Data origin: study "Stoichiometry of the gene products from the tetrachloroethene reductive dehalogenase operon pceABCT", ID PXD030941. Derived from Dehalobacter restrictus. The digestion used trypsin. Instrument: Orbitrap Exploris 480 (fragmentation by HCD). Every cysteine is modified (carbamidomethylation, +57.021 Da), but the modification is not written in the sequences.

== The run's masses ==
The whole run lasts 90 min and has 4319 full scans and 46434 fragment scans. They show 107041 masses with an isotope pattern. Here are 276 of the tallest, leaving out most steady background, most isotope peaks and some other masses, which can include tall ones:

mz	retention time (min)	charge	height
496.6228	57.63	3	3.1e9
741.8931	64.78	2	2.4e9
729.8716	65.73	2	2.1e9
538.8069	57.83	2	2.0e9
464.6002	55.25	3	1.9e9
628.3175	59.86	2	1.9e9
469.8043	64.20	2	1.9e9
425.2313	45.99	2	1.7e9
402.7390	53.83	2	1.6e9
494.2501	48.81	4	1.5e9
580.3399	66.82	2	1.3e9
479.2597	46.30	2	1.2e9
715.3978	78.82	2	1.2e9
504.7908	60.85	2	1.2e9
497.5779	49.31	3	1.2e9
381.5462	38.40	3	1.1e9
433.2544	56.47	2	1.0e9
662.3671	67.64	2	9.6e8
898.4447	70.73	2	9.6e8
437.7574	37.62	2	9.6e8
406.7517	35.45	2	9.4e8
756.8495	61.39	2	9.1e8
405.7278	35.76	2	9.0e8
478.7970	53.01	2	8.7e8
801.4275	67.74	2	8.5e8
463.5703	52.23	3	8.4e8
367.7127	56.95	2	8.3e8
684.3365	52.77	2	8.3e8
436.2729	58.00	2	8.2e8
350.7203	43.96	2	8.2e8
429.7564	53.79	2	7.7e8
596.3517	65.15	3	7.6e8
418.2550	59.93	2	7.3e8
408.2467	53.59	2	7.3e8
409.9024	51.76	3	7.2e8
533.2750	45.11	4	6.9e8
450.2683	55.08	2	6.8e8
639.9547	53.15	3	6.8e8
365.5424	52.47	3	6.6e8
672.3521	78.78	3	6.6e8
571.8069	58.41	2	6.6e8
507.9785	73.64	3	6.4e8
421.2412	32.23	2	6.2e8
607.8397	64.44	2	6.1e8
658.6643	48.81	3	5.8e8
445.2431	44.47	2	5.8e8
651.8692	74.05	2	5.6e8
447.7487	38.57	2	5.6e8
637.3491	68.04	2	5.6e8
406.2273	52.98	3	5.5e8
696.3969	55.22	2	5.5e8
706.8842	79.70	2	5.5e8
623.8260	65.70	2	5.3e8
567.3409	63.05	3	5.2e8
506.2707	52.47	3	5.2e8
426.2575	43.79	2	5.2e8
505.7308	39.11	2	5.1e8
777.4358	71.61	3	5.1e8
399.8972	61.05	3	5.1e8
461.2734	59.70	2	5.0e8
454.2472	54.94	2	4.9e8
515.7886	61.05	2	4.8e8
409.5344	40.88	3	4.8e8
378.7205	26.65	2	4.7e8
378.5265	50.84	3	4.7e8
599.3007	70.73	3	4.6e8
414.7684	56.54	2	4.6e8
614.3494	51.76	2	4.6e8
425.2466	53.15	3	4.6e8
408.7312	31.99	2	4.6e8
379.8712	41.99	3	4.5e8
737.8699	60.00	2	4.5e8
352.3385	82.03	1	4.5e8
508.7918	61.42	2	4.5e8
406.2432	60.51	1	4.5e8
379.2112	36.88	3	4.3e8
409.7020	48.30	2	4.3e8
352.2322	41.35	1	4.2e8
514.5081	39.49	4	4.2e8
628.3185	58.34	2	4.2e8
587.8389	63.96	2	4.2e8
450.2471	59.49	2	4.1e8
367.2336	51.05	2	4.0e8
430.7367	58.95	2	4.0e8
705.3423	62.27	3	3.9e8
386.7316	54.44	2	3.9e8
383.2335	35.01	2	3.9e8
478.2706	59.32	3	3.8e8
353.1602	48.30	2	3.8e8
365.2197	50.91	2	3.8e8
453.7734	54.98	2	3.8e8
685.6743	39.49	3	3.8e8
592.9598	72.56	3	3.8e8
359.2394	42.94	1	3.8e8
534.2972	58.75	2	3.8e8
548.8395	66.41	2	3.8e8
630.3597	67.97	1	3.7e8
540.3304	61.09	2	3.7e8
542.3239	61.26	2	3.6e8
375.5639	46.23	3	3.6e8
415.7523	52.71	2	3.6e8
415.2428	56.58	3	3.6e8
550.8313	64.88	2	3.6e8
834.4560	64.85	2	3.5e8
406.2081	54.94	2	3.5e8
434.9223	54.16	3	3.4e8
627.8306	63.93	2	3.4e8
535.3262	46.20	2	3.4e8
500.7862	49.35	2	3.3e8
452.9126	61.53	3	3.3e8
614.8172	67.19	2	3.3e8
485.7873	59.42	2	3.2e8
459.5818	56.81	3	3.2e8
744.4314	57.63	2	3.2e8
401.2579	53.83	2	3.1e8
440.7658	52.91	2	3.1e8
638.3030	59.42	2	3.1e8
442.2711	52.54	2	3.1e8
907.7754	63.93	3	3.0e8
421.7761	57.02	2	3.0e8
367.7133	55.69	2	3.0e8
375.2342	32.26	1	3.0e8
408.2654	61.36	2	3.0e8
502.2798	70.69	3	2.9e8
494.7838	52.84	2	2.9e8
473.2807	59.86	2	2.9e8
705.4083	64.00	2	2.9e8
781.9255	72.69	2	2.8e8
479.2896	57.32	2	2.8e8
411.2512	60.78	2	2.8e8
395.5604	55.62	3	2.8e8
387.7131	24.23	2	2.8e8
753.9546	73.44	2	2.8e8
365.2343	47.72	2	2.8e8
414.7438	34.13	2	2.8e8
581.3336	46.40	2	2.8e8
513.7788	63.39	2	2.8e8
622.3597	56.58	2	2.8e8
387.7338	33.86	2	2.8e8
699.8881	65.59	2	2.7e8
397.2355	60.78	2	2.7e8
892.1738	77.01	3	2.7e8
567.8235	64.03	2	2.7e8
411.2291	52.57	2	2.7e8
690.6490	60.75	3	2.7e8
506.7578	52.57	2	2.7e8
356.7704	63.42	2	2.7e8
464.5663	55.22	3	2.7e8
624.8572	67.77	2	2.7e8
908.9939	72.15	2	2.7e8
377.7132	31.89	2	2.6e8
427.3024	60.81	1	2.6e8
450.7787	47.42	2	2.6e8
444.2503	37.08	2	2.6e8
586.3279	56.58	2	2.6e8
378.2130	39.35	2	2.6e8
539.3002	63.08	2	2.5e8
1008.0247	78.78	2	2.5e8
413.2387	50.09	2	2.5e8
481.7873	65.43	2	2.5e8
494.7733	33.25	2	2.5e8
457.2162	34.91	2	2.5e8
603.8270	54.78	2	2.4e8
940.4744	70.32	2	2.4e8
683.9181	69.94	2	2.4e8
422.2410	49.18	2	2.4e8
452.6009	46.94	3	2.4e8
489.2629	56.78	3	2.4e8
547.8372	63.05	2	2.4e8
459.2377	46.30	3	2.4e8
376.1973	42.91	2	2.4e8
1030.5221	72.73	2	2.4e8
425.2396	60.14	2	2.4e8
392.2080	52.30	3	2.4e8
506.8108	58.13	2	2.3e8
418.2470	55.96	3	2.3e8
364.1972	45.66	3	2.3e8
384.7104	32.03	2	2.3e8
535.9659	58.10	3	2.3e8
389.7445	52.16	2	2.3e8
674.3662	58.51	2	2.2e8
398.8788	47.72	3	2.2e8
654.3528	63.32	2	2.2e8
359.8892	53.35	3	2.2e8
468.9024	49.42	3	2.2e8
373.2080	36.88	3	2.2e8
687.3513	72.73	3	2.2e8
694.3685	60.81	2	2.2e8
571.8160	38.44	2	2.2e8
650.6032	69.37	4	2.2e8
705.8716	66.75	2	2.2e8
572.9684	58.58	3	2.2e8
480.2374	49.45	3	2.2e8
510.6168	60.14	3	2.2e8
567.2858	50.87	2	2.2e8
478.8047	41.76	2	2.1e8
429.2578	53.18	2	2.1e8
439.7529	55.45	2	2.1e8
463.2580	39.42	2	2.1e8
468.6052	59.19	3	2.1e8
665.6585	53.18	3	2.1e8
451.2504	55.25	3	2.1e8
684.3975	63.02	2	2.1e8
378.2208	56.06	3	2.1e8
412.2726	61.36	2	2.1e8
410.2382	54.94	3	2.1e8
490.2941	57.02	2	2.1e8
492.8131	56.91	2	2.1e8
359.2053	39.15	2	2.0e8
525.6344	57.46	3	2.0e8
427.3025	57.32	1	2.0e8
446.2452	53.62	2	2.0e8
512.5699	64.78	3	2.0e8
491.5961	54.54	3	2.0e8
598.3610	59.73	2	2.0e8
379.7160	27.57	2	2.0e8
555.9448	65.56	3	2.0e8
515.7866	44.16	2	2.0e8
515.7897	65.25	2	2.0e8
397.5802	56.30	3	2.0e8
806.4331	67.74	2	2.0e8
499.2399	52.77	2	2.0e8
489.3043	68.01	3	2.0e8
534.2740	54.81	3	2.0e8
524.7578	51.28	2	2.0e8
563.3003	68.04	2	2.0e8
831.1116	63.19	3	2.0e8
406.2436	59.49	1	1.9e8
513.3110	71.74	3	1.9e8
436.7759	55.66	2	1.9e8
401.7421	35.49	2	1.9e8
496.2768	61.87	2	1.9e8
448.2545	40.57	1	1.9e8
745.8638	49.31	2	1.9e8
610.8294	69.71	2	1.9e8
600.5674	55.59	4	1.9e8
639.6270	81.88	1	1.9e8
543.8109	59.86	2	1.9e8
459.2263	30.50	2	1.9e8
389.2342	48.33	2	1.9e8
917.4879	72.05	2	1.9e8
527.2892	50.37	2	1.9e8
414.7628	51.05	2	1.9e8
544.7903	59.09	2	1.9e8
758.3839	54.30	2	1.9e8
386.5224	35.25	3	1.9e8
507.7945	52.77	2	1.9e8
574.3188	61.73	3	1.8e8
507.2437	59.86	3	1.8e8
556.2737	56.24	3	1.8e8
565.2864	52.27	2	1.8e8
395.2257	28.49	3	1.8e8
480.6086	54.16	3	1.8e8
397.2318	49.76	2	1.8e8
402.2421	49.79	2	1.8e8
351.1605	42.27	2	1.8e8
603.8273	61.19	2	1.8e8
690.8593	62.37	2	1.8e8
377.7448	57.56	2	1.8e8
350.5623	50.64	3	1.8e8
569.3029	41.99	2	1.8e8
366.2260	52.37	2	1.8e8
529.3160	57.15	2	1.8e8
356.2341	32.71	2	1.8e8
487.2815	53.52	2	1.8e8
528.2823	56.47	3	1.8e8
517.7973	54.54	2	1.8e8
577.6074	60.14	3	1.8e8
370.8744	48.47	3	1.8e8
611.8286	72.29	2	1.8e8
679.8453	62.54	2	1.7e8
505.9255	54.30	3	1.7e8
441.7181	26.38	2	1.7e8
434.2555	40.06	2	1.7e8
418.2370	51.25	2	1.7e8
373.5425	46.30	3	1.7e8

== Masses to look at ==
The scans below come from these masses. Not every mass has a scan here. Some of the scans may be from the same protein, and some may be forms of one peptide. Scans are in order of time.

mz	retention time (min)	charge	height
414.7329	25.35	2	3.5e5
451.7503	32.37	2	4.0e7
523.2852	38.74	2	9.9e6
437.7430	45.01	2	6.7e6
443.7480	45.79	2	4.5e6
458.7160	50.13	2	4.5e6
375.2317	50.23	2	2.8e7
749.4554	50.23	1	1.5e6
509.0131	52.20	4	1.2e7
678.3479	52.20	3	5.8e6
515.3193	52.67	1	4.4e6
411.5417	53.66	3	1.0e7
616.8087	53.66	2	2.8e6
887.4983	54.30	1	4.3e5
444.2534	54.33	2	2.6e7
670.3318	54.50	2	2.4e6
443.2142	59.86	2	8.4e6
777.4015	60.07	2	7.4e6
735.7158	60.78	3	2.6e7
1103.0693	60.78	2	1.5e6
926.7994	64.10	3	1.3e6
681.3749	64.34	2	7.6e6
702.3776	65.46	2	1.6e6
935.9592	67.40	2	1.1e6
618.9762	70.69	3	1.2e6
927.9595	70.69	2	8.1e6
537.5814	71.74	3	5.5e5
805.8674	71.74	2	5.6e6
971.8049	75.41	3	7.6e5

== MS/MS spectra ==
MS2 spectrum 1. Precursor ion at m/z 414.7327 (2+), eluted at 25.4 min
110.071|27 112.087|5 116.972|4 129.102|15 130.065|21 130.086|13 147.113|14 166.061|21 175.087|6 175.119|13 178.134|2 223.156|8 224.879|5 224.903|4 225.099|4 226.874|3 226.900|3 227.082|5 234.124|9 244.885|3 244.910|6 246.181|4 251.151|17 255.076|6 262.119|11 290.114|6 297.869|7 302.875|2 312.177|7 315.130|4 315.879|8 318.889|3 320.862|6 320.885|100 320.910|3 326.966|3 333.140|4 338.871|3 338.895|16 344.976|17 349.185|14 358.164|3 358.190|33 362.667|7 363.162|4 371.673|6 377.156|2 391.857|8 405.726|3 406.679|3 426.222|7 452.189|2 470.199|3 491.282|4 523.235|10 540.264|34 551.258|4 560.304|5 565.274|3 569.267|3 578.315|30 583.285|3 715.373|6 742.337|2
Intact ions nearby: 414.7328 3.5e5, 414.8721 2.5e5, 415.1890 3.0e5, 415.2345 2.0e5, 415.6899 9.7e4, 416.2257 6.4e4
Peak labels: [(147.113, "y1"), (246.181, "y2"), (491.282, "y5"), (578.315, "y6"), (715.373, "y7"), (358.190, "y7++"), (251.151, "b2"), (583.285, "b6"), (129.102, "y1-H2O"), (130.086, "y1-NH3"), (560.304, "y6-H2O"), (349.185, "y7-H2O++"), (565.274, "b6-H2O"), (223.156, "a2"), (405.726, "parent-H2O++"), (333.140, "internal SSGT"), (110.071, "imm. H")]
Interpretation: IHSSGTVK [98%]
Protein: DUF342 domain-containing protein (GQ588_11455, A0A857DJT6)

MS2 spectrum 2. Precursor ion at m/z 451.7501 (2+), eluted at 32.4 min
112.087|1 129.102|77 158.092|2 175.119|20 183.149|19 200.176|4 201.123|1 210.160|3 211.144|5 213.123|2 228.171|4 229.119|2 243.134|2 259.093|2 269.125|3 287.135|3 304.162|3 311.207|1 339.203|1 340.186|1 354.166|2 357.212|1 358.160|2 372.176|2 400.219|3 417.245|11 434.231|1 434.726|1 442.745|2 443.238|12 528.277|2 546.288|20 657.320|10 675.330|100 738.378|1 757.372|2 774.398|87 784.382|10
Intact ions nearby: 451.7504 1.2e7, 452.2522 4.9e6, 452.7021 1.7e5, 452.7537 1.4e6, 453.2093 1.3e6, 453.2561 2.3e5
Peak labels: [(175.119, "y1"), (304.162, "y2"), (417.245, "y3"), (546.288, "y4"), (675.330, "y5"), (774.398, "y6"), (228.171, "b2"), (357.212, "b3"), (158.092, "y1-NH3"), (287.135, "y2-NH3"), (400.219, "y3-NH3"), (528.277, "y4-H2O"), (657.320, "y5-H2O"), (757.372, "y6-NH3"), (210.160, "b2-H2O"), (211.144, "b2-NH3"), (339.203, "b3-H2O"), (340.186, "b3-NH3"), (200.176, "a2"), (442.745, "parent-H2O++"), (443.238, "parent-NH3++"), (201.123, "internal VE-CO"), (229.119, "internal VE"), (243.134, "internal EL"), (259.093, "internal EE"), (354.166, "internal EEL-H2O"), (358.160, "internal VEE"), (372.176, "internal EEL"), (112.087, "imm. R-NH3")]
Interpretation: KVEELER [99%]
Protein: DUF342 domain-containing protein (GQ588_11455, A0A857DJT6)

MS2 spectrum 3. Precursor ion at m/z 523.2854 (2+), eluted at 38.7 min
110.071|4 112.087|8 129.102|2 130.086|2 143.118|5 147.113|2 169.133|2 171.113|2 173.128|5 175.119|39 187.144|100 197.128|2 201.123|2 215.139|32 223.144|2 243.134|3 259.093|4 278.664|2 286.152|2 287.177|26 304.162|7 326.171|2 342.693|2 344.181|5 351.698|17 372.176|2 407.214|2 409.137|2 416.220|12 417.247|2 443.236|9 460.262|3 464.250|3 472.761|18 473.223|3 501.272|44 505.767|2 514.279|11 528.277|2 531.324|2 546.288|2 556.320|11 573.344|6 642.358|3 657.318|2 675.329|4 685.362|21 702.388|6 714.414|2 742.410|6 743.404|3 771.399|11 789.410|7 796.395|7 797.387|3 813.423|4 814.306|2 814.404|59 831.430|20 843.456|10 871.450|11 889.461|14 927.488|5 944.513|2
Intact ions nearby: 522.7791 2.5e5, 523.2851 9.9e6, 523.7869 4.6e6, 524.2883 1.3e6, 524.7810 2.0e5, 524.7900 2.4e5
Peak labels: [(175.119, "y1"), (304.162, "y2"), (460.262, "y3"), (573.344, "y4"), (287.177, "y4++"), (702.388, "y5"), (351.698, "y5++"), (831.430, "y6"), (416.220, "y6++"), (944.513, "y7"), (472.761, "y7++"), (215.139, "b2"), (344.181, "b3"), (473.223, "b4"), (742.410, "b6"), (871.450, "b7"), (286.152, "y2-H2O"), (443.236, "y3-NH3"), (556.320, "y4-NH3"), (278.664, "y4-NH3++"), (685.362, "y5-NH3"), (342.693, "y5-H2O++"), (813.423, "y6-H2O"), (814.404, "y6-NH3"), (407.214, "y6-H2O++"), (927.488, "y7-NH3"), (464.250, "y7-NH3++"), (197.128, "b2-H2O"), (326.171, "b3-H2O"), (187.144, "a2"), (714.414, "a6"), (843.456, "a7"), (514.279, "parent-H2O++"), (243.134, "internal LE"), (259.093, "internal EE"), (372.176, "internal LEE"), (528.277, "internal EEIR"), (112.087, "imm. R-NH3")]
Interpretation: TLEEIRER [99%]
Protein: DUF342 domain-containing protein (GQ588_11455, A0A857DJT6)

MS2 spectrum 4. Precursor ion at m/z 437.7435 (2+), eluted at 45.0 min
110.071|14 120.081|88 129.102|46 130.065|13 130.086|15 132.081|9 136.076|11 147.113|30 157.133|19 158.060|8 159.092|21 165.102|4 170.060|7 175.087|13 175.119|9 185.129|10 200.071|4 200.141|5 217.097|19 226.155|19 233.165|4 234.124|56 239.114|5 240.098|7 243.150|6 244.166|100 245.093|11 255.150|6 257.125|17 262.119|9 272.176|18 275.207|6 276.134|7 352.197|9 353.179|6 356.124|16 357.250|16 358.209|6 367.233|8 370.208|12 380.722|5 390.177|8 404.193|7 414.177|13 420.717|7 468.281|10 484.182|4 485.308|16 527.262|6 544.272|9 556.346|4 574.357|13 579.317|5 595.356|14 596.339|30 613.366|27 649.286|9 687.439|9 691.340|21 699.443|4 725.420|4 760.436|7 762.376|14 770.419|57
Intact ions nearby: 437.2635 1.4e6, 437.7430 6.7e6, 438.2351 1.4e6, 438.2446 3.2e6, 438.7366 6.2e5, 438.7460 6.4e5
Peak labels: [(147.113, "y1"), (244.166, "y2"), (357.250, "y3"), (485.308, "y4"), (613.366, "y5"), (760.436, "y6"), (380.722, "y6++"), (262.119, "b2"), (390.177, "b3"), (129.102, "y1-H2O"), (130.086, "y1-NH3"), (226.155, "y2-H2O"), (468.281, "y4-NH3"), (596.339, "y5-NH3"), (245.093, "b2-NH3"), (234.124, "a2"), (257.125, "internal QQ"), (276.134, "internal FQ"), (370.208, "internal QQL"), (404.193, "internal FQQ"), (120.081, "imm. F")]
Interpretation: NFQQLPK [99%]
Protein: DUF342 domain-containing protein (GQ588_11455, A0A857DJT6)

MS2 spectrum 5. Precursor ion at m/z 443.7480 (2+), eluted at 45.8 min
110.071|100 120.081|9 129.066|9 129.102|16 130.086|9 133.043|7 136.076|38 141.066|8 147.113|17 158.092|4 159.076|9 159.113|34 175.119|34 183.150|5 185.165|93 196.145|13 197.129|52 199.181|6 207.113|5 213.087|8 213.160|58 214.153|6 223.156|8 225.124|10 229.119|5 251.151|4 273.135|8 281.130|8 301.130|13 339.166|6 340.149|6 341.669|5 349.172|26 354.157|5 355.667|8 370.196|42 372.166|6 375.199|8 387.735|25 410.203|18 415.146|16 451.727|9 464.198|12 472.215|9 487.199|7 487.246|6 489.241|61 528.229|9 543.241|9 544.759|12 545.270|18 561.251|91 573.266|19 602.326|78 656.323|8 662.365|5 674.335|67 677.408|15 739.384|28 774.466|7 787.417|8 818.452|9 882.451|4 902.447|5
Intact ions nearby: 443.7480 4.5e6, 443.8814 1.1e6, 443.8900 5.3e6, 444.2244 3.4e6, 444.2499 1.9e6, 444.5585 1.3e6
Peak labels: [(147.113, "y1"), (349.172, "y3"), (464.198, "y4"), (561.251, "y5"), (281.130, "y5++"), (674.335, "y6"), (787.417, "y7"), (213.160, "b2"), (129.102, "y1-H2O"), (130.086, "y1-NH3"), (543.241, "y5-H2O"), (656.323, "y6-H2O"), (185.165, "a2"), (415.146, "internal PDSD")]
Interpretation: VILPDSDK [99%]
Protein: DUF342 domain-containing protein (GQ588_11455, A0A857DJT6)
Likely also present: QLDAYHINAER, charge 3, m/z 443.89; its peaks: y1 175.119, y3 375.199, y4 489.241, y5 602.326, y6 739.384, y7 902.447

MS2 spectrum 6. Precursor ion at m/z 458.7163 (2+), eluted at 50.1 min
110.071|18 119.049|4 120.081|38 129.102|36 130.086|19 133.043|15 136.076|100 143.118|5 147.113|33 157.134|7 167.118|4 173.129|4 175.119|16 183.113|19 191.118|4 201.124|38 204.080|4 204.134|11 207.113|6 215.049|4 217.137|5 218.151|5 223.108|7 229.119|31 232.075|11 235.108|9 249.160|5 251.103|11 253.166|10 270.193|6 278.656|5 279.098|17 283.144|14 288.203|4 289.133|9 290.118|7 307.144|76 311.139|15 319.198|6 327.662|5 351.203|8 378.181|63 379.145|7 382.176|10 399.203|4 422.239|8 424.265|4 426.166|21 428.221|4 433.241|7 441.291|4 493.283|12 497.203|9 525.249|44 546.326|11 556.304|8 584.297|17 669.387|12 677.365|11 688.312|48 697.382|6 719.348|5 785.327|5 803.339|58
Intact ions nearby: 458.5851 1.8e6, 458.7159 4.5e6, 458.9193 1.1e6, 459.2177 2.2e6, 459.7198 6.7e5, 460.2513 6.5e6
Peak labels: [(147.113, "y1"), (307.144, "y2"), (378.181, "y3"), (525.249, "y4"), (688.312, "y5"), (803.339, "y6"), (229.119, "b2"), (129.102, "y1-H2O"), (130.086, "y1-NH3"), (289.133, "y2-H2O"), (290.118, "y2-NH3"), (785.327, "y6-H2O"), (201.124, "a2"), (204.080, "internal AC-CO"), (232.075, "internal AC"), (251.103, "internal DY-CO"), (279.098, "internal DY"), (283.144, "internal YF-CO"), (311.139, "internal YF"), (379.145, "internal FAC"), (382.176, "internal YFA"), (426.166, "internal DYF"), (497.203, "internal DYFA"), (120.081, "imm. F"), (133.043, "imm. C(cam)"), (136.076, "imm. Y")]
Interpretation: IDYFACK [99%]
Protein: DUF342 domain-containing protein (GQ588_11455, A0A857DJT6)

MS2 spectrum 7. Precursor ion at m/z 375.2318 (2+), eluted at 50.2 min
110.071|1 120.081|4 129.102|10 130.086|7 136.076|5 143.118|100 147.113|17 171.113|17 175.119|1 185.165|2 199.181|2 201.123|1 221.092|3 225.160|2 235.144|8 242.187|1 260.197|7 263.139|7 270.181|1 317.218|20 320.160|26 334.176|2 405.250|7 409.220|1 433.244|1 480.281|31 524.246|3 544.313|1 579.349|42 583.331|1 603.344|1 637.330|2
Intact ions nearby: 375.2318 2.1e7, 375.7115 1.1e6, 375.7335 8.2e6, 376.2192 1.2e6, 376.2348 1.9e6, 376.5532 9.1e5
Peak labels: [(147.113, "y1"), (260.197, "y2"), (317.218, "y3"), (480.281, "y4"), (579.349, "y5"), (171.113, "b2"), (270.181, "b3"), (433.244, "b4"), (603.344, "b6"), (129.102, "y1-H2O"), (130.086, "y1-NH3"), (143.118, "a2"), (242.187, "a3"), (405.250, "a4"), (221.092, "internal YG"), (235.144, "internal VY-CO"), (263.139, "internal VY"), (320.160, "internal VYG"), (334.176, "internal YGI"), (136.076, "imm. Y")]
Interpretation: GIVYGIK [85%]
Protein: DUF342 domain-containing protein (GQ588_11455, A0A857DJT6)

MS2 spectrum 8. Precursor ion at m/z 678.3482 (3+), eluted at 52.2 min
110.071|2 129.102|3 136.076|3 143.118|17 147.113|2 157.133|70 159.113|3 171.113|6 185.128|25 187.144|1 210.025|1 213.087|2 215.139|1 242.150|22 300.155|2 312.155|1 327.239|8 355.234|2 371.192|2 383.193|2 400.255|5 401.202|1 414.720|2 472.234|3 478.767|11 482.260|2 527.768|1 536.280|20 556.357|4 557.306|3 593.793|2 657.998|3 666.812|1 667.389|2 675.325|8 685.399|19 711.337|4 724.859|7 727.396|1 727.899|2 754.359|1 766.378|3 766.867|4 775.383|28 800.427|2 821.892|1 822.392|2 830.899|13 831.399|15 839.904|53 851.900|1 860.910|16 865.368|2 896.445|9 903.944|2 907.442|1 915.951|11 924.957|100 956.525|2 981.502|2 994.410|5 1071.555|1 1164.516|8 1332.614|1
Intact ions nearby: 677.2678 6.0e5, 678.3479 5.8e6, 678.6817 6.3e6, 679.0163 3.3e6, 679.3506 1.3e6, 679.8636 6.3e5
Peak labels: [(147.113, "y1"), (400.255, "y4"), (556.357, "y5"), (685.399, "y6"), (800.427, "y7"), (956.525, "y8"), (478.767, "y8++"), (1071.555, "y9"), (536.280, "y9++"), (593.793, "y10++"), (675.325, "y11++"), (724.859, "y12++"), (775.383, "y13++"), (839.904, "y14++"), (896.445, "y15++"), (924.957, "y16++"), (981.502, "y17++"), (185.128, "b2"), (242.150, "b3"), (355.234, "b4"), (129.102, "y1-H2O"), (667.389, "y6-H2O"), (527.768, "y9-NH3++"), (1332.614, "y11-NH3"), (666.812, "y11-NH3++"), (766.378, "y13-H2O++"), (766.867, "y13-NH3++"), (830.899, "y14-H2O++"), (831.399, "y14-NH3++"), (915.951, "y16-H2O++"), (157.133, "a2"), (327.239, "a4"), (143.118, "internal LG-CO"), (171.113, "internal LG"), (300.155, "internal GIE"), (401.202, "internal GIET"), (136.076, "imm. Y")]
Interpretation: ALGIETVYDDRDERPGVK [99%]
Protein: Proline--tRNA ligase (proS, A0A857DHM5)

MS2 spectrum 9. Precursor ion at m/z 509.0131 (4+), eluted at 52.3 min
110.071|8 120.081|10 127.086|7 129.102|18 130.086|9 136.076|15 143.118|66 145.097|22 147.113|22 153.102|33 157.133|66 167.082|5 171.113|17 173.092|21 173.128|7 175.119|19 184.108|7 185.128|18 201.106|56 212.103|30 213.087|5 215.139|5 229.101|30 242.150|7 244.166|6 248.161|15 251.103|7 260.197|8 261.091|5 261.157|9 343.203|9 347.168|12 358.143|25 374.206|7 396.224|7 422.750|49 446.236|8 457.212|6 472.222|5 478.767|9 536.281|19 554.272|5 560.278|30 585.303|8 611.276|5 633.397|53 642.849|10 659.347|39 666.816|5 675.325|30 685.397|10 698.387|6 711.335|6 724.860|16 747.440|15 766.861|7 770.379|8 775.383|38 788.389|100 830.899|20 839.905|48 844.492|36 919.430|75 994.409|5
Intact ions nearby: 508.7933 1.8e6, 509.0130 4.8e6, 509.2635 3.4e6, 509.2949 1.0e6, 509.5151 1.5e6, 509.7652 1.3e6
The same neutral mass as scan 8, in a different charge state and at about the same time. Recurring here: that scan's y1, y6, y8++, y9++, y11++, y12++, y13++ and y14++.
Peak labels: [(147.113, "y1"), (685.397, "y6"), (343.203, "y6++"), (478.767, "y8++"), (536.281, "y9++"), (675.325, "y11++"), (724.860, "y12++"), (775.383, "y13++"), (839.905, "y14++"), (560.278, "y14+++"), (185.128, "b2"), (242.150, "b3"), (129.102, "y1-H2O"), (130.086, "y1-NH3"), (666.816, "y11-NH3++"), (830.899, "y14-H2O++"), (157.133, "a2"), (136.076, "imm. Y")]
Interpretation: ALGIETVYDDRDERPGVK [99%]
Protein: Proline--tRNA ligase (proS, A0A857DHM5)

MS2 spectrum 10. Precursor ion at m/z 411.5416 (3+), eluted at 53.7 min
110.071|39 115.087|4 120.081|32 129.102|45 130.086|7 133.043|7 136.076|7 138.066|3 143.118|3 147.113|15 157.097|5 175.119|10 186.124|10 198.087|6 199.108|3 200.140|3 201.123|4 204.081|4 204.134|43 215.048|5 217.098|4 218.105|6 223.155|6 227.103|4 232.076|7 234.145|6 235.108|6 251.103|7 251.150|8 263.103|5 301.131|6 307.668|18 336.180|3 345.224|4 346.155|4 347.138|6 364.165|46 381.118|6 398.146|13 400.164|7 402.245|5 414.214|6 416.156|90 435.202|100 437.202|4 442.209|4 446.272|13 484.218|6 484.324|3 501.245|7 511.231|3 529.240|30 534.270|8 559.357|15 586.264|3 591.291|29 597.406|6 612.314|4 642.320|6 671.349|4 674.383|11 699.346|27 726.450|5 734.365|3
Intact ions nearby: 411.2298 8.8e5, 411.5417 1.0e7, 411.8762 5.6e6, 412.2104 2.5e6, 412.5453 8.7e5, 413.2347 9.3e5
Peak labels: [(147.113, "y1"), (204.134, "y2"), (364.165, "y3"), (435.202, "y4"), (218.105, "y4++"), (534.270, "y5"), (591.291, "y6"), (416.156, "b3"), (529.240, "b4"), (642.320, "b5"), (699.346, "b6"), (129.102, "y1-H2O"), (130.086, "y1-NH3"), (186.124, "y2-H2O"), (346.155, "y3-H2O"), (347.138, "y3-NH3"), (398.146, "b3-H2O"), (511.231, "b4-H2O"), (251.103, "a2"), (501.245, "a4"), (671.349, "a6"), (157.097, "internal GV"), (204.081, "internal AC-CO"), (223.155, "internal HL-CO"), (232.076, "internal AC"), (251.150, "internal HL"), (301.131, "internal YH"), (414.214, "internal YHL"), (110.071, "imm. H"), (133.043, "imm. C(cam)"), (136.076, "imm. Y")]
Interpretation: DYHLLGVACGK [99%]
Protein: Proline--tRNA ligase (proS, A0A857DHM5)

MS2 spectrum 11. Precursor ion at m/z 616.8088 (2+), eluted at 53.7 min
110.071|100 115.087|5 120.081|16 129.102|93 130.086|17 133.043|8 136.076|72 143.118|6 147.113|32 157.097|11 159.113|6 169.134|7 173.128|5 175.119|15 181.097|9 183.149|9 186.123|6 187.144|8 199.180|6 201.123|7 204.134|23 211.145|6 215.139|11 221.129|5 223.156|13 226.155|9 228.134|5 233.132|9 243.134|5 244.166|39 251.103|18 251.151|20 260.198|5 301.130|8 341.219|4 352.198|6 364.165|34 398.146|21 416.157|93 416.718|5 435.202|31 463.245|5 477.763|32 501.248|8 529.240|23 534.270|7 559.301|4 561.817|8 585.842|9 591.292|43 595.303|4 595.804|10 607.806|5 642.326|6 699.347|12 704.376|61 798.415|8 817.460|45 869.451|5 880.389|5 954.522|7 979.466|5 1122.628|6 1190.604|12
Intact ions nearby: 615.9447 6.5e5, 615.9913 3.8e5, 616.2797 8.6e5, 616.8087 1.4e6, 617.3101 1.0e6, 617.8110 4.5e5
The same neutral mass as scan 10, at another charge and at about the same time. The peaks in common include that scan's b5, b6, y1, y2, y3, y4, y5 and y6.
Peak labels: [(147.113, "y1"), (204.134, "y2"), (364.165, "y3"), (435.202, "y4"), (534.270, "y5"), (591.292, "y6"), (704.376, "y7"), (817.460, "y8"), (954.522, "y9"), (477.763, "y9++"), (559.301, "y10++"), (416.157, "b3"), (529.240, "b4"), (642.326, "b5"), (699.347, "b6"), (798.415, "b7"), (869.451, "b8"), (129.102, "y1-H2O"), (130.086, "y1-NH3"), (186.123, "y2-H2O"), (398.146, "b3-H2O"), (251.103, "a2"), (501.248, "a4"), (607.806, "parent-H2O++"), (157.097, "internal GV"), (223.156, "internal HL-CO"), (228.134, "internal GVA"), (251.151, "internal HL"), (301.130, "internal YH"), (341.219, "internal LGVA"), (110.071, "imm. H"), (133.043, "imm. C(cam)"), (136.076, "imm. Y")]
Interpretation: DYHLLGVACGK [99%]
Protein: Proline--tRNA ligase (proS, A0A857DHM5)

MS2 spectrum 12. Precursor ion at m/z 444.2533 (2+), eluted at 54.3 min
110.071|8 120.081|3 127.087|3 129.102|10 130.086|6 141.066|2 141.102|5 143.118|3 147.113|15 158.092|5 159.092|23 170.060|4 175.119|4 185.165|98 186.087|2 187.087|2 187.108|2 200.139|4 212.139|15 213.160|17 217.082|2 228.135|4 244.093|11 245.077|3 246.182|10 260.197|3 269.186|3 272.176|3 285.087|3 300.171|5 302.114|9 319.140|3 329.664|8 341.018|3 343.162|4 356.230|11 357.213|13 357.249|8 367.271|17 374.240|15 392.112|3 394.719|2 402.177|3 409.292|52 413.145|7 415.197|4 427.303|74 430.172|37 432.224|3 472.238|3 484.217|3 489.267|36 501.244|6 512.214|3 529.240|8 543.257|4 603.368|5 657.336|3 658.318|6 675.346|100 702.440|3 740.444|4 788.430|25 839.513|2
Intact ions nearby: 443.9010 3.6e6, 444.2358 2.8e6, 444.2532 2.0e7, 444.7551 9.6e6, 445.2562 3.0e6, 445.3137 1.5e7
Peak labels: [(147.113, "y1"), (246.182, "y2"), (374.240, "y3"), (489.267, "y4"), (675.346, "y5"), (788.430, "y6"), (394.719, "y6++"), (213.160, "b2"), (129.102, "y1-H2O"), (130.086, "y1-NH3"), (356.230, "y3-H2O"), (357.213, "y3-NH3"), (472.238, "y4-NH3"), (657.336, "y5-H2O"), (658.318, "y5-NH3"), (329.664, "y5-NH3++"), (185.165, "a2"), (200.139, "internal QV-CO"), (228.135, "internal QV"), (244.093, "internal DQ"), (272.176, "internal LW-CO"), (300.171, "internal LW"), (302.114, "internal WD"), (343.162, "internal DQV"), (415.197, "internal LWD"), (430.172, "internal WDQ"), (529.240, "internal WDQV"), (543.257, "internal LWDQ"), (159.092, "imm. W")]
Interpretation: VLWDQVK [99%]
Protein: DUF342 domain-containing protein (GQ588_11455, A0A857DJT6)

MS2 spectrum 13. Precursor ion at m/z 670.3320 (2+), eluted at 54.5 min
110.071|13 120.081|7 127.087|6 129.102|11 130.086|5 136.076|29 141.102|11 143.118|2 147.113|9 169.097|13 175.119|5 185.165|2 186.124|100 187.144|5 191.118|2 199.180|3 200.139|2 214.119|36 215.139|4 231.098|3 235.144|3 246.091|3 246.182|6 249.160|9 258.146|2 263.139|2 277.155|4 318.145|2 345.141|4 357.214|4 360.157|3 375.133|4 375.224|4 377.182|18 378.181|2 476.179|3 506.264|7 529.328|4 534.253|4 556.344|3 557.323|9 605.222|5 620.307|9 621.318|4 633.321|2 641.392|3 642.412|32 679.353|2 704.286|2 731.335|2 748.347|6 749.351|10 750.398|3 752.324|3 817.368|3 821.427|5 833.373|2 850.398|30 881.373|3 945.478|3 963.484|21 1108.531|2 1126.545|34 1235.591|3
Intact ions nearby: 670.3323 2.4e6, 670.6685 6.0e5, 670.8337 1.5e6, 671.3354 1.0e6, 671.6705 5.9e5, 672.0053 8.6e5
Peak labels: [(147.113, "y1"), (246.182, "y2"), (375.224, "y3"), (506.264, "y4"), (620.307, "y5"), (749.351, "y6"), (850.398, "y7"), (963.484, "y8"), (1126.545, "y9"), (214.119, "b2"), (377.182, "b3"), (129.102, "y1-H2O"), (130.086, "y1-NH3"), (357.214, "y3-H2O"), (731.335, "y6-H2O"), (833.373, "y7-NH3"), (945.478, "y8-H2O"), (1108.531, "y9-H2O"), (360.157, "b3-NH3"), (817.368, "b7-NH3"), (186.124, "a2"), (187.144, "internal LT-CO"), (215.139, "internal LT"), (231.098, "internal TE"), (235.144, "internal VY-CO"), (246.091, "internal NM"), (249.160, "internal YL-CO"), (263.139, "internal VY"), (277.155, "internal YL"), (345.141, "internal TEN"), (375.133, "internal ENM"), (476.179, "internal TENM"), (136.076, "imm. Y")]
Interpretation: NVYLTENMEVK [99%]
Protein: DUF342 domain-containing protein (GQ588_11455, A0A857DJT6)

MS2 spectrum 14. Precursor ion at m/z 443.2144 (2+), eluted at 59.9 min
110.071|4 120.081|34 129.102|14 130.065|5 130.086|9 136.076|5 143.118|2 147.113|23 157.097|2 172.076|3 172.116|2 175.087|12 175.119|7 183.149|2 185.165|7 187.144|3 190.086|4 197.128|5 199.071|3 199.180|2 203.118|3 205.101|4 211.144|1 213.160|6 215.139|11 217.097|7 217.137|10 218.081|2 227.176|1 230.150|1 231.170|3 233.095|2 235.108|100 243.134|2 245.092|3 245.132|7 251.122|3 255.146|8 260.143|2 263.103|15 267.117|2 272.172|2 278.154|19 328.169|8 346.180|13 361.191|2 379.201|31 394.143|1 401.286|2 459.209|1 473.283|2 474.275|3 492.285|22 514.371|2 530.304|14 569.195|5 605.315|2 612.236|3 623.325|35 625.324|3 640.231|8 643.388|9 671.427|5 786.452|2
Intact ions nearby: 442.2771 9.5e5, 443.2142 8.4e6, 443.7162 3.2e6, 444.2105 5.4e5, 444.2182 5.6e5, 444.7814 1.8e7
Peak labels: [(147.113, "y1"), (278.154, "y2"), (379.201, "y3"), (492.285, "y4"), (623.325, "y5"), (263.103, "b2"), (394.143, "b3"), (129.102, "y1-H2O"), (130.086, "y1-NH3"), (260.143, "y2-H2O"), (361.191, "y3-H2O"), (474.275, "y4-H2O"), (605.315, "y5-H2O"), (245.092, "b2-H2O"), (235.108, "a2"), (187.144, "internal IT-CO"), (197.128, "internal IT-H2O"), (205.101, "internal TM-CO"), (215.139, "internal IT"), (217.137, "internal MI-CO"), (233.095, "internal TM"), (245.132, "internal MI"), (328.169, "internal MIT-H2O"), (346.180, "internal MIT"), (120.081, "imm. F")]
Interpretation: DFMITMK [99%]
Protein: DUF342 domain-containing protein (GQ588_11455, A0A857DJT6)

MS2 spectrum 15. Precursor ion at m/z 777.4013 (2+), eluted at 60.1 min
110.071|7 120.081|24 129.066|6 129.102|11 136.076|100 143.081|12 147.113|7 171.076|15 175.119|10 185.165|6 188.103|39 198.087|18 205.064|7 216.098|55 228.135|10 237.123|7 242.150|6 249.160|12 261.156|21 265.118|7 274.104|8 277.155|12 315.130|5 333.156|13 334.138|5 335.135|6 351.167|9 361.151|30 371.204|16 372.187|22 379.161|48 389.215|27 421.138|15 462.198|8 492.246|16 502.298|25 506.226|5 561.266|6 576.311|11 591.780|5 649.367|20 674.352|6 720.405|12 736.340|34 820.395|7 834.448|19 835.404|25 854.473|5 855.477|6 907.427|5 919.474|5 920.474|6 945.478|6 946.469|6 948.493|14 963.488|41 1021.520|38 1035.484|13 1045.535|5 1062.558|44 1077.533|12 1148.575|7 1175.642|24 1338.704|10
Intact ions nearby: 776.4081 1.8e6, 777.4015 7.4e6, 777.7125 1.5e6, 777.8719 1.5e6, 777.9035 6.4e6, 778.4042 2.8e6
Peak labels: [(147.113, "y1"), (261.156, "y2"), (389.215, "y3"), (502.298, "y4"), (649.367, "y5"), (720.405, "y6"), (834.448, "y7"), (963.488, "y8"), (1062.558, "y9"), (1175.642, "y10"), (1338.704, "y11"), (216.098, "b2"), (379.161, "b3"), (492.246, "b4"), (129.102, "y1-H2O"), (371.204, "y3-H2O"), (372.187, "y3-NH3"), (945.478, "y8-H2O"), (946.469, "y8-NH3"), (1045.535, "y9-NH3"), (198.087, "b2-H2O"), (361.151, "b3-H2O"), (1035.484, "b9-NH3"), (188.103, "a2"), (351.167, "a3"), (237.123, "internal TY-CO"), (242.150, "internal IQ"), (249.160, "internal YL-CO"), (265.118, "internal TY"), (277.155, "internal YL"), (315.130, "internal ENA"), (333.156, "internal NAF"), (462.198, "internal ENAF"), (120.081, "imm. F"), (136.076, "imm. Y")]
Interpretation: NTYLVENAFIQNK [99%]
Protein: DUF342 domain-containing protein (GQ588_11455, A0A857DJT6)

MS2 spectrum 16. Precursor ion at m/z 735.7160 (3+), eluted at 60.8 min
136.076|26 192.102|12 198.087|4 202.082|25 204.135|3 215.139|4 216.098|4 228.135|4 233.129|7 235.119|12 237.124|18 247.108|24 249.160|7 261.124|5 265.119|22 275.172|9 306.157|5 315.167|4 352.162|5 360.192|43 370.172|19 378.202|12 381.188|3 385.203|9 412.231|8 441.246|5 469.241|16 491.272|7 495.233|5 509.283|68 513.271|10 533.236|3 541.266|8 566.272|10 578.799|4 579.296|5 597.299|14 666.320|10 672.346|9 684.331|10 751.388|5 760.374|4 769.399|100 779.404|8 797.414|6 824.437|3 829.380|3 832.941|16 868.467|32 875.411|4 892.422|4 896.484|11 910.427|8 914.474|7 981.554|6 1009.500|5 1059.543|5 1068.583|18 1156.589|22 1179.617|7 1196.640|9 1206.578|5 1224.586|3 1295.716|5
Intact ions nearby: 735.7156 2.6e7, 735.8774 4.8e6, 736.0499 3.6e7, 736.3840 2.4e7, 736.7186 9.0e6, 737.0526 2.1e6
Peak labels: [(204.135, "y2"), (275.172, "y3"), (412.231, "y4"), (509.283, "y5"), (672.346, "y6"), (769.399, "y7"), (385.203, "y7++"), (868.467, "y8"), (981.554, "y9"), (1068.583, "y10"), (1196.640, "y11"), (1295.716, "y12"), (832.941, "y16++"), (914.474, "y17++"), (265.119, "b2"), (378.202, "b3"), (541.266, "b4"), (910.427, "b8"), (1009.500, "b9"), (1224.586, "b11"), (1179.617, "y11-NH3"), (247.108, "b2-H2O"), (360.192, "b3-H2O"), (892.422, "b8-H2O"), (1206.578, "b11-H2O"), (237.124, "a2"), (513.271, "a4"), (198.087, "internal SQ-H2O"), (215.139, "internal TI"), (216.098, "internal SQ"), (228.135, "internal QV"), (233.129, "internal YP-CO"), (235.119, "internal PH"), (261.124, "internal YP"), (306.157, "internal PHA"), (315.167, "internal SQV"), (370.172, "internal PGSQ"), (469.241, "internal PGSQV"), (495.233, "internal PYPH"), (566.272, "internal PYPHA"), (597.299, "internal PGSQVQ"), (136.076, "imm. Y")]
Interpretation: YTIYPGSQVQSIVPYPHAGK [99%]
Protein: DUF342 domain-containing protein (GQ588_11455, A0A857DJT6)

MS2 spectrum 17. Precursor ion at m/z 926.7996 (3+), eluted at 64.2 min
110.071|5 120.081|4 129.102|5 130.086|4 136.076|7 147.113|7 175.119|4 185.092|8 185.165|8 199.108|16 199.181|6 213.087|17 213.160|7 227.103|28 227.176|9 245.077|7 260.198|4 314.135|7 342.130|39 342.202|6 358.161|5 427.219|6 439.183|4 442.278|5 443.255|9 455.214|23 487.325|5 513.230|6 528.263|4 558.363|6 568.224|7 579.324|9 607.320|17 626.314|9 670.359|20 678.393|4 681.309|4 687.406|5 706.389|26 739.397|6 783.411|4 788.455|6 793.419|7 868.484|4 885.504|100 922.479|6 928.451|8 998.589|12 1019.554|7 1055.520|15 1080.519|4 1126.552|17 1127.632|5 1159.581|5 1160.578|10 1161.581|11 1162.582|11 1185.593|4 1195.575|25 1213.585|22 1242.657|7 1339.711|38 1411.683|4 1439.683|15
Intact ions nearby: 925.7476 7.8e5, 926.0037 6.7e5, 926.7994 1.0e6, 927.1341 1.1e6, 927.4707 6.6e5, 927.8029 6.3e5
Peak labels: [(147.113, "y1"), (260.198, "y2"), (487.325, "y4"), (558.363, "y5"), (687.406, "y6"), (788.455, "y7"), (885.504, "y8"), (443.255, "y8++"), (998.589, "y9"), (1127.632, "y10"), (1242.657, "y11"), (1339.711, "y12"), (670.359, "y12++"), (783.411, "y14++"), (213.160, "b2"), (342.202, "b3"), (607.320, "b5"), (706.389, "b6"), (793.419, "b7"), (1055.520, "b9"), (528.263, "b9++"), (1126.552, "b10"), (1213.585, "b11"), (1439.683, "b13"), (129.102, "y1-H2O"), (130.086, "y1-NH3"), (868.484, "y8-NH3"), (922.479, "b8-H2O"), (1195.575, "b11-H2O"), (185.165, "a2"), (579.324, "a5"), (678.393, "a6"), (1185.593, "a11"), (1411.683, "a13"), (185.092, "internal SP"), (199.108, "internal PT"), (199.181, "internal LL-CO"), (213.087, "internal PD"), (227.103, "internal PE"), (227.176, "internal LL"), (245.077, "internal DE"), (314.135, "internal SPE"), (342.130, "internal EPD"), (358.161, "internal DEL"), (439.183, "internal PEPD"), (455.214, "internal PDEL"), (513.230, "internal PTEAN"), (568.224, "internal PEPDE"), (626.314, "internal PTEANL"), (681.309, "internal PEPDEL"), (110.071, "imm. H"), (120.081, "imm. F")]
Interpretation: VLEQHVSFDASPEPDELPTEANLLK [99%]
Protein: DUF342 domain-containing protein (GQ588_11455, A0A857DJT6)

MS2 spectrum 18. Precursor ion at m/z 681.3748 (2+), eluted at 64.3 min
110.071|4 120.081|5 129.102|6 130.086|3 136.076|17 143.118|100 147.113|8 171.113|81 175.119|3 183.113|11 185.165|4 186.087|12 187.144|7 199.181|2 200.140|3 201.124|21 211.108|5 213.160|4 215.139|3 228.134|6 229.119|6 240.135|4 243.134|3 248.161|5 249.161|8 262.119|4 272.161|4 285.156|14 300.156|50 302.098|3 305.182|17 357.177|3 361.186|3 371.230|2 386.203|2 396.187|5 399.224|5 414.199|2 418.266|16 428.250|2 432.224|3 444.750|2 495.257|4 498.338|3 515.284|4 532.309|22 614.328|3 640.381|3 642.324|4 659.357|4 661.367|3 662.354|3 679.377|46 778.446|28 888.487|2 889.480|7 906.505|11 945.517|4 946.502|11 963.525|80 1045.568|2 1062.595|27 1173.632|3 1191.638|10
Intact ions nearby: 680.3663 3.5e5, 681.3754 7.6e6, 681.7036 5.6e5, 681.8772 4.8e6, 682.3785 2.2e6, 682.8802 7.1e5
Peak labels: [(147.113, "y1"), (248.161, "y2"), (305.182, "y3"), (418.266, "y4"), (532.309, "y5"), (679.377, "y6"), (778.446, "y7"), (906.505, "y8"), (963.525, "y9"), (1062.595, "y10"), (1191.638, "y11"), (171.113, "b2"), (300.156, "b3"), (399.224, "b4"), (129.102, "y1-H2O"), (130.086, "y1-NH3"), (515.284, "y5-NH3"), (661.367, "y6-H2O"), (662.354, "y6-NH3"), (888.487, "y8-H2O"), (889.480, "y8-NH3"), (444.750, "y8-H2O++"), (945.517, "y9-H2O"), (946.502, "y9-NH3"), (1045.568, "y10-NH3"), (1173.632, "y11-H2O"), (143.118, "a2"), (272.161, "a3"), (371.230, "a4"), (186.087, "internal GQ"), (200.140, "internal QV-CO"), (201.124, "internal EV-CO"), (211.108, "internal EV-H2O"), (215.139, "internal IE-CO"), (228.134, "internal QV"), (229.119, "internal EV"), (243.134, "internal IE"), (262.119, "internal FN"), (285.156, "internal VGQ"), (361.186, "internal VFN"), (386.203, "internal NLGT"), (414.199, "internal EVGQ"), (432.224, "internal GQVF"), (120.081, "imm. F")]
Interpretation: GIEVGQVFNLGTK [99%]
Protein: Proline--tRNA ligase (proS, A0A857DHM5)

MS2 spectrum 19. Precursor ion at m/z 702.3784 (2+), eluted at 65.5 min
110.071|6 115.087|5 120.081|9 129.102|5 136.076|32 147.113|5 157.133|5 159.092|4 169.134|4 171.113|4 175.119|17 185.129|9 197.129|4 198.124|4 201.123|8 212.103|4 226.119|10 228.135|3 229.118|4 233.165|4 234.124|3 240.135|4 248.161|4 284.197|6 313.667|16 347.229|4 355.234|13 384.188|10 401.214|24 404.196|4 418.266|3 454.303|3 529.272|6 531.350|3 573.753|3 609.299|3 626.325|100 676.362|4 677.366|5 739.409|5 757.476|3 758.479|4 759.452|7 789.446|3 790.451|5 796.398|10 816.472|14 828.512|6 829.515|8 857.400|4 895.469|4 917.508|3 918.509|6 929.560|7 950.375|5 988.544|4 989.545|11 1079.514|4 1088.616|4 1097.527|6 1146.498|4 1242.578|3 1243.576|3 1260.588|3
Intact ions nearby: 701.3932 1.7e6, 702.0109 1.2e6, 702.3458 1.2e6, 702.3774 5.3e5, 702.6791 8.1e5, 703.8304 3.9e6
Peak labels: [(175.119, "y1"), (759.452, "y6"), (816.472, "y7"), (929.560, "y8"), (120.081, "imm. F")]
Interpretation: VNNM[Oxidation]LGPFLNLR [90%]
Protein: Proline--tRNA ligase (proS, A0A857DHM5)
Likely also present: LAEVAQILEATSR, charge 2, m/z 700.89; its peaks: b2 185.129, y6 676.362, y7 789.446, y8 917.508, y9 988.544

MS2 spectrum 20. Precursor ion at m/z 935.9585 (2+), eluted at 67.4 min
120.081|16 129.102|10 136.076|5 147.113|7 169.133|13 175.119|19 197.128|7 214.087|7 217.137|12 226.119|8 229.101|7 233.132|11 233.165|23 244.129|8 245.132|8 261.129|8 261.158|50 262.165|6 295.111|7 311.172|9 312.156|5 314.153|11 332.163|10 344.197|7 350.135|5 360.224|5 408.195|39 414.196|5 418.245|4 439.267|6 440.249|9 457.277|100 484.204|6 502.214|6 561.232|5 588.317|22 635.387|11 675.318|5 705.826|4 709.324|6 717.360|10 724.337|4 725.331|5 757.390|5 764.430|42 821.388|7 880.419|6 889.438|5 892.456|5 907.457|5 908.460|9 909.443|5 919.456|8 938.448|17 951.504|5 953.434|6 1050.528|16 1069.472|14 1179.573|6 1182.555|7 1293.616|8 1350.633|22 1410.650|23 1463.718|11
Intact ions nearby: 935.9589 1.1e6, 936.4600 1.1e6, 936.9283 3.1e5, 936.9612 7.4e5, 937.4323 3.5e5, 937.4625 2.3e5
Peak labels: [(147.113, "y1"), (360.224, "y3"), (457.277, "y4"), (588.317, "y5"), (717.360, "y6"), (880.419, "y7"), (1050.528, "y9"), (1179.573, "y10"), (1293.616, "y11"), (1350.633, "y12"), (1463.718, "y13"), (261.158, "b2"), (408.195, "b3"), (821.388, "b7"), (129.102, "y1-H2O"), (244.129, "y2-NH3"), (439.267, "y4-H2O"), (440.249, "y4-NH3"), (344.197, "b3-CH4SO"), (675.318, "b6-NH3"), (757.390, "b7-CH4SO"), (233.165, "a2"), (169.133, "internal PV-CO"), (197.128, "internal PV"), (229.101, "internal MP"), (233.132, "internal M[Oxidation]L-CO"), (261.129, "internal M[Oxidation]L"), (295.111, "internal FM[Oxidation]"), (311.172, "internal PVN"), (350.135, "internal GYE"), (414.196, "internal LGNE"), (120.081, "imm. F"), (136.076, "imm. Y")]
Interpretation: LFM[Oxidation]LGNEIGYEMPVNK [99%]
Protein: DUF342 domain-containing protein (GQ588_11455, A0A857DJT6)
Likely also present: MLSMPMICTVGYEANR, charge 2, m/z 936.93; its peaks: y1 175.119, b2 245.132, b3 332.163, y6 709.324, y8 909.443, y9 1069.472, y10 1182.555, y12 1410.650

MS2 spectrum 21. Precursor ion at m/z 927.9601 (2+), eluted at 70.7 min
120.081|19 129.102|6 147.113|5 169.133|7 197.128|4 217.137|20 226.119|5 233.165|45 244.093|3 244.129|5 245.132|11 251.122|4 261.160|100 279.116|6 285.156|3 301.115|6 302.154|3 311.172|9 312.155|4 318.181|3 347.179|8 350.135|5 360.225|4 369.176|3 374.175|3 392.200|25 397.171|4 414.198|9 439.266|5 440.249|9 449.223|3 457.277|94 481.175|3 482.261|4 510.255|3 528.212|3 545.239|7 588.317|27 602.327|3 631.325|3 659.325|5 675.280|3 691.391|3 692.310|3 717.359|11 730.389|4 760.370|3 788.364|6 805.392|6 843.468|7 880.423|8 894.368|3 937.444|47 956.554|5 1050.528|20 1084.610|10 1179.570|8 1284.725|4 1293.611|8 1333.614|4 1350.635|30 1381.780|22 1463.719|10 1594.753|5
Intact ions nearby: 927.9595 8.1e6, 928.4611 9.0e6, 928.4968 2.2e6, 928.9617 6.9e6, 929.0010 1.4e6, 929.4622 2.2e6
Compared with scan 20, the neutral mass is about 16.00 Da lighter. The peaks in common include scan 20's y5, y6, y7, y9, y10, y11, y12 and y13. Moved by the same mass: that scan's b3 to 392.200, b7 to 805.392.
Peak labels: [(147.113, "y1"), (360.225, "y3"), (457.277, "y4"), (588.317, "y5"), (717.359, "y6"), (880.423, "y7"), (937.444, "y8"), (1050.528, "y9"), (1179.570, "y10"), (1293.611, "y11"), (1350.635, "y12"), (1463.719, "y13"), (261.160, "b2"), (392.200, "b3"), (805.392, "b7"), (1594.753, "b14"), (129.102, "y1-H2O"), (244.129, "y2-NH3"), (439.266, "y4-H2O"), (440.249, "y4-NH3"), (1333.614, "y12-NH3"), (659.325, "b6-NH3"), (788.364, "b7-NH3"), (233.165, "a2"), (169.133, "internal PV-CO"), (197.128, "internal PV"), (244.093, "internal NE"), (251.122, "internal FM-CO"), (279.116, "internal FM"), (285.156, "internal LGN"), (301.115, "internal GNE"), (302.154, "internal MLG"), (311.172, "internal PVN"), (350.135, "internal GYE"), (414.198, "internal LGNE"), (449.223, "internal FMLG"), (481.175, "internal GYEM"), (120.081, "imm. F")]
Interpretation: LFMLGNEIGYEMPVNK [99%]
Protein: DUF342 domain-containing protein (GQ588_11455, A0A857DJT6)
Likely also present: IMETPSIQILQAELNR, charge 2, m/z 928.50; its peaks: b2 245.132, b3 374.175, y5 602.327, y6 730.389, y7 843.468, y8 956.554, y9 1084.610, y11 1284.725, y12 1381.780

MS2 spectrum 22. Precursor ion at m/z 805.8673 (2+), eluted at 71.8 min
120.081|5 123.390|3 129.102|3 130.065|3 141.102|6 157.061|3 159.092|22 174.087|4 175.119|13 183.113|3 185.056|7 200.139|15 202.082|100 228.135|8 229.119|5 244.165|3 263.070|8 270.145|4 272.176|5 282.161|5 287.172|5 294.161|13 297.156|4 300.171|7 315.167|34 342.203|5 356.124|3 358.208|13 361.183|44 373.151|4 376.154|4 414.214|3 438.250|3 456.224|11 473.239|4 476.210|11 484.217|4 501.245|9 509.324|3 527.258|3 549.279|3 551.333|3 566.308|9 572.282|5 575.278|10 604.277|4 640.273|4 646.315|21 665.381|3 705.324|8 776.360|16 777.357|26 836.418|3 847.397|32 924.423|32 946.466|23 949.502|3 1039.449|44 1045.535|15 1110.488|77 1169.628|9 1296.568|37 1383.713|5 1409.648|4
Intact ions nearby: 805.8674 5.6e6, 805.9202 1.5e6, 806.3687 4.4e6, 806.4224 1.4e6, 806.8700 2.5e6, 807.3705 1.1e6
Peak labels: [(175.119, "y1"), (361.183, "y3"), (476.210, "y4"), (575.278, "y5"), (646.315, "y6"), (777.357, "y7"), (924.423, "y8"), (1039.449, "y9"), (1110.488, "y10"), (1296.568, "y11"), (1409.648, "y12"), (705.324, "y12++"), (202.082, "b2"), (315.167, "b3"), (501.245, "b4"), (572.282, "b5"), (640.273, "y11-NH3++"), (185.056, "b2-NH3"), (297.156, "b3-H2O"), (484.217, "b4-NH3"), (174.087, "a2"), (287.172, "a3"), (200.139, "internal NL-CO"), (228.135, "internal NL"), (272.176, "internal LW-CO"), (300.171, "internal LW"), (373.151, "internal WAD"), (414.214, "internal NLW"), (120.081, "imm. F"), (159.092, "imm. W")]
Interpretation: SNLWADFMAVDGER [99%]
Protein: DUF342 domain-containing protein (GQ588_11455, A0A857DJT6)

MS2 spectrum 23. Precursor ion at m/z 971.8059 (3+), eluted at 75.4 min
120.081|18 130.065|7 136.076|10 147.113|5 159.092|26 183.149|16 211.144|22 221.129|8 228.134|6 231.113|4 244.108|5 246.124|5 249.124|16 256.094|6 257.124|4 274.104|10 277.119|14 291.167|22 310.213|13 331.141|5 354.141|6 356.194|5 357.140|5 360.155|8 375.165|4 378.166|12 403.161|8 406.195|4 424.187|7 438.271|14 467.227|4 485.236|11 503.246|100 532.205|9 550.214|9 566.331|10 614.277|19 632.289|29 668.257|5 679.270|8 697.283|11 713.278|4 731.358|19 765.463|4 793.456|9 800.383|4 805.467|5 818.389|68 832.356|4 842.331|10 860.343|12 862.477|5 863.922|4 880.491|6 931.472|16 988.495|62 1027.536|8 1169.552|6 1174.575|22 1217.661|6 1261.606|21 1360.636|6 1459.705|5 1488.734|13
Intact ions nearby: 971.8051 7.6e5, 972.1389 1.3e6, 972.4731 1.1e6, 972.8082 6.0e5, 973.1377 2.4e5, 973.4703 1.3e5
Peak labels: [(147.113, "y1"), (291.167, "y3"), (406.195, "y4"), (503.246, "y5"), (632.289, "y6"), (731.358, "y7"), (818.389, "y8"), (931.472, "y9"), (988.495, "y10"), (1174.575, "y11"), (1261.606, "y12"), (1488.734, "y15"), (1027.536, "y20++"), (274.104, "b3"), (550.214, "b5"), (697.283, "b6"), (860.343, "b7"), (1169.552, "b10"), (485.236, "y5-H2O"), (614.277, "y6-H2O"), (800.383, "y8-H2O"), (863.922, "y17-H2O++"), (256.094, "b3-H2O"), (403.161, "b4-H2O"), (532.205, "b5-H2O"), (679.270, "b6-H2O"), (842.331, "b7-H2O"), (832.356, "a7"), (183.149, "internal PL-CO"), (211.144, "internal PL"), (221.129, "internal TF-CO"), (228.134, "internal VQ"), (231.113, "internal TF-H2O"), (244.108, "internal WG"), (249.124, "internal TF"), (257.124, "internal QQ"), (277.119, "internal FE"), (310.213, "internal PLV"), (331.141, "internal SWG"), (356.194, "internal VQQ"), (357.140, "internal PDGS"), (360.155, "internal TFE-H2O"), (378.166, "internal TFE"), (424.187, "internal FEF"), (438.271, "internal PLVQ"), (566.331, "internal PLVQQ"), (120.081, "imm. F"), (136.076, "imm. Y"), (159.092, "imm. W")]
Interpretation: GDTFEFYPLVQQGGLSWGISVEPDGSK [99%]
Protein: DUF342 domain-containing protein (GQ588_11455, A0A857DJT6)

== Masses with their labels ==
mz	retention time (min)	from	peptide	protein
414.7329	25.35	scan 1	IHSSGTVK	DUF342 domain-containing protein (A0A857DJT6)
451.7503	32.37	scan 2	KVEELER	DUF342 domain-containing protein (A0A857DJT6)
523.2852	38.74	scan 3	TLEEIRER	DUF342 domain-containing protein (A0A857DJT6)
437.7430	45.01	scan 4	NFQQLPK	DUF342 domain-containing protein (A0A857DJT6)
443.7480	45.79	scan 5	VILPDSDK	DUF342 domain-containing protein (A0A857DJT6)
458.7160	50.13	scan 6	IDYFACK	DUF342 domain-containing protein (A0A857DJT6)
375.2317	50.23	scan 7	GIVYGIK	DUF342 domain-containing protein (A0A857DJT6)
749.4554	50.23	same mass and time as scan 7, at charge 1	GIVYGIK	DUF342 domain-containing protein (A0A857DJT6)
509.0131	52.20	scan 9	ALGIETVYDDRDERPGVK	proS
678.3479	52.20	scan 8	ALGIETVYDDRDERPGVK	proS
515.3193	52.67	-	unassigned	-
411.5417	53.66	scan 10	DYHLLGVACGK	proS
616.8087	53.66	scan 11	DYHLLGVACGK	proS
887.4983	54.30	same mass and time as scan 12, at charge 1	VLWDQVK	DUF342 domain-containing protein (A0A857DJT6)
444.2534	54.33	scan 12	VLWDQVK	DUF342 domain-containing protein (A0A857DJT6)
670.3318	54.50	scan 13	NVYLTENMEVK	DUF342 domain-containing protein (A0A857DJT6)
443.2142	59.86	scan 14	DFMITMK	DUF342 domain-containing protein (A0A857DJT6)
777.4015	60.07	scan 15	NTYLVENAFIQNK	DUF342 domain-containing protein (A0A857DJT6)
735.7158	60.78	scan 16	YTIYPGSQVQSIVPYPHAGK	DUF342 domain-containing protein (A0A857DJT6)
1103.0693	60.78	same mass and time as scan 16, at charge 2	YTIYPGSQVQSIVPYPHAGK	DUF342 domain-containing protein (A0A857DJT6)
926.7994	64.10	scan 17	VLEQHVSFDASPEPDELPTEANLLK	DUF342 domain-containing protein (A0A857DJT6)
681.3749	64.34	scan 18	GIEVGQVFNLGTK	proS
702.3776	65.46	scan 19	VNNM[Oxidation]LGPFLNLR	proS
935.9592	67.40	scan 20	LFM[Oxidation]LGNEIGYEMPVNK	DUF342 domain-containing protein (A0A857DJT6)
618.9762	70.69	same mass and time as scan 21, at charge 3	LFMLGNEIGYEMPVNK	DUF342 domain-containing protein (A0A857DJT6)
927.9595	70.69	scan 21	LFMLGNEIGYEMPVNK	DUF342 domain-containing protein (A0A857DJT6)
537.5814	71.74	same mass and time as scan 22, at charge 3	SNLWADFMAVDGER	DUF342 domain-containing protein (A0A857DJT6)
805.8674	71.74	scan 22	SNLWADFMAVDGER	DUF342 domain-containing protein (A0A857DJT6)
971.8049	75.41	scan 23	GDTFEFYPLVQQGGLSWGISVEPDGSK	DUF342 domain-containing protein (A0A857DJT6)

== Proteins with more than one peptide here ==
- Scans 1, 2, 3, 4, 5, 6, 7, 12, 13, 14, 15, 16, 17, 20, 21, 22 and 23: 16 peptides of DUF342 domain-containing protein (GQ588_11455, A0A857DJT6). These scans cover residues 10-17, 48-55, 70-139, 165-189, 195-215, 252-258, 295-301, 303-313, 326-338, 365-372 and 452-465 of its 649 residues.
- Scans 8, 9, 10, 11, 18 and 19: 4 peptides of Proline--tRNA ligase (proS, A0A857DHM5). These scans cover residues 307-318, 366-376, 407-419 and 500-517 of its 574 residues.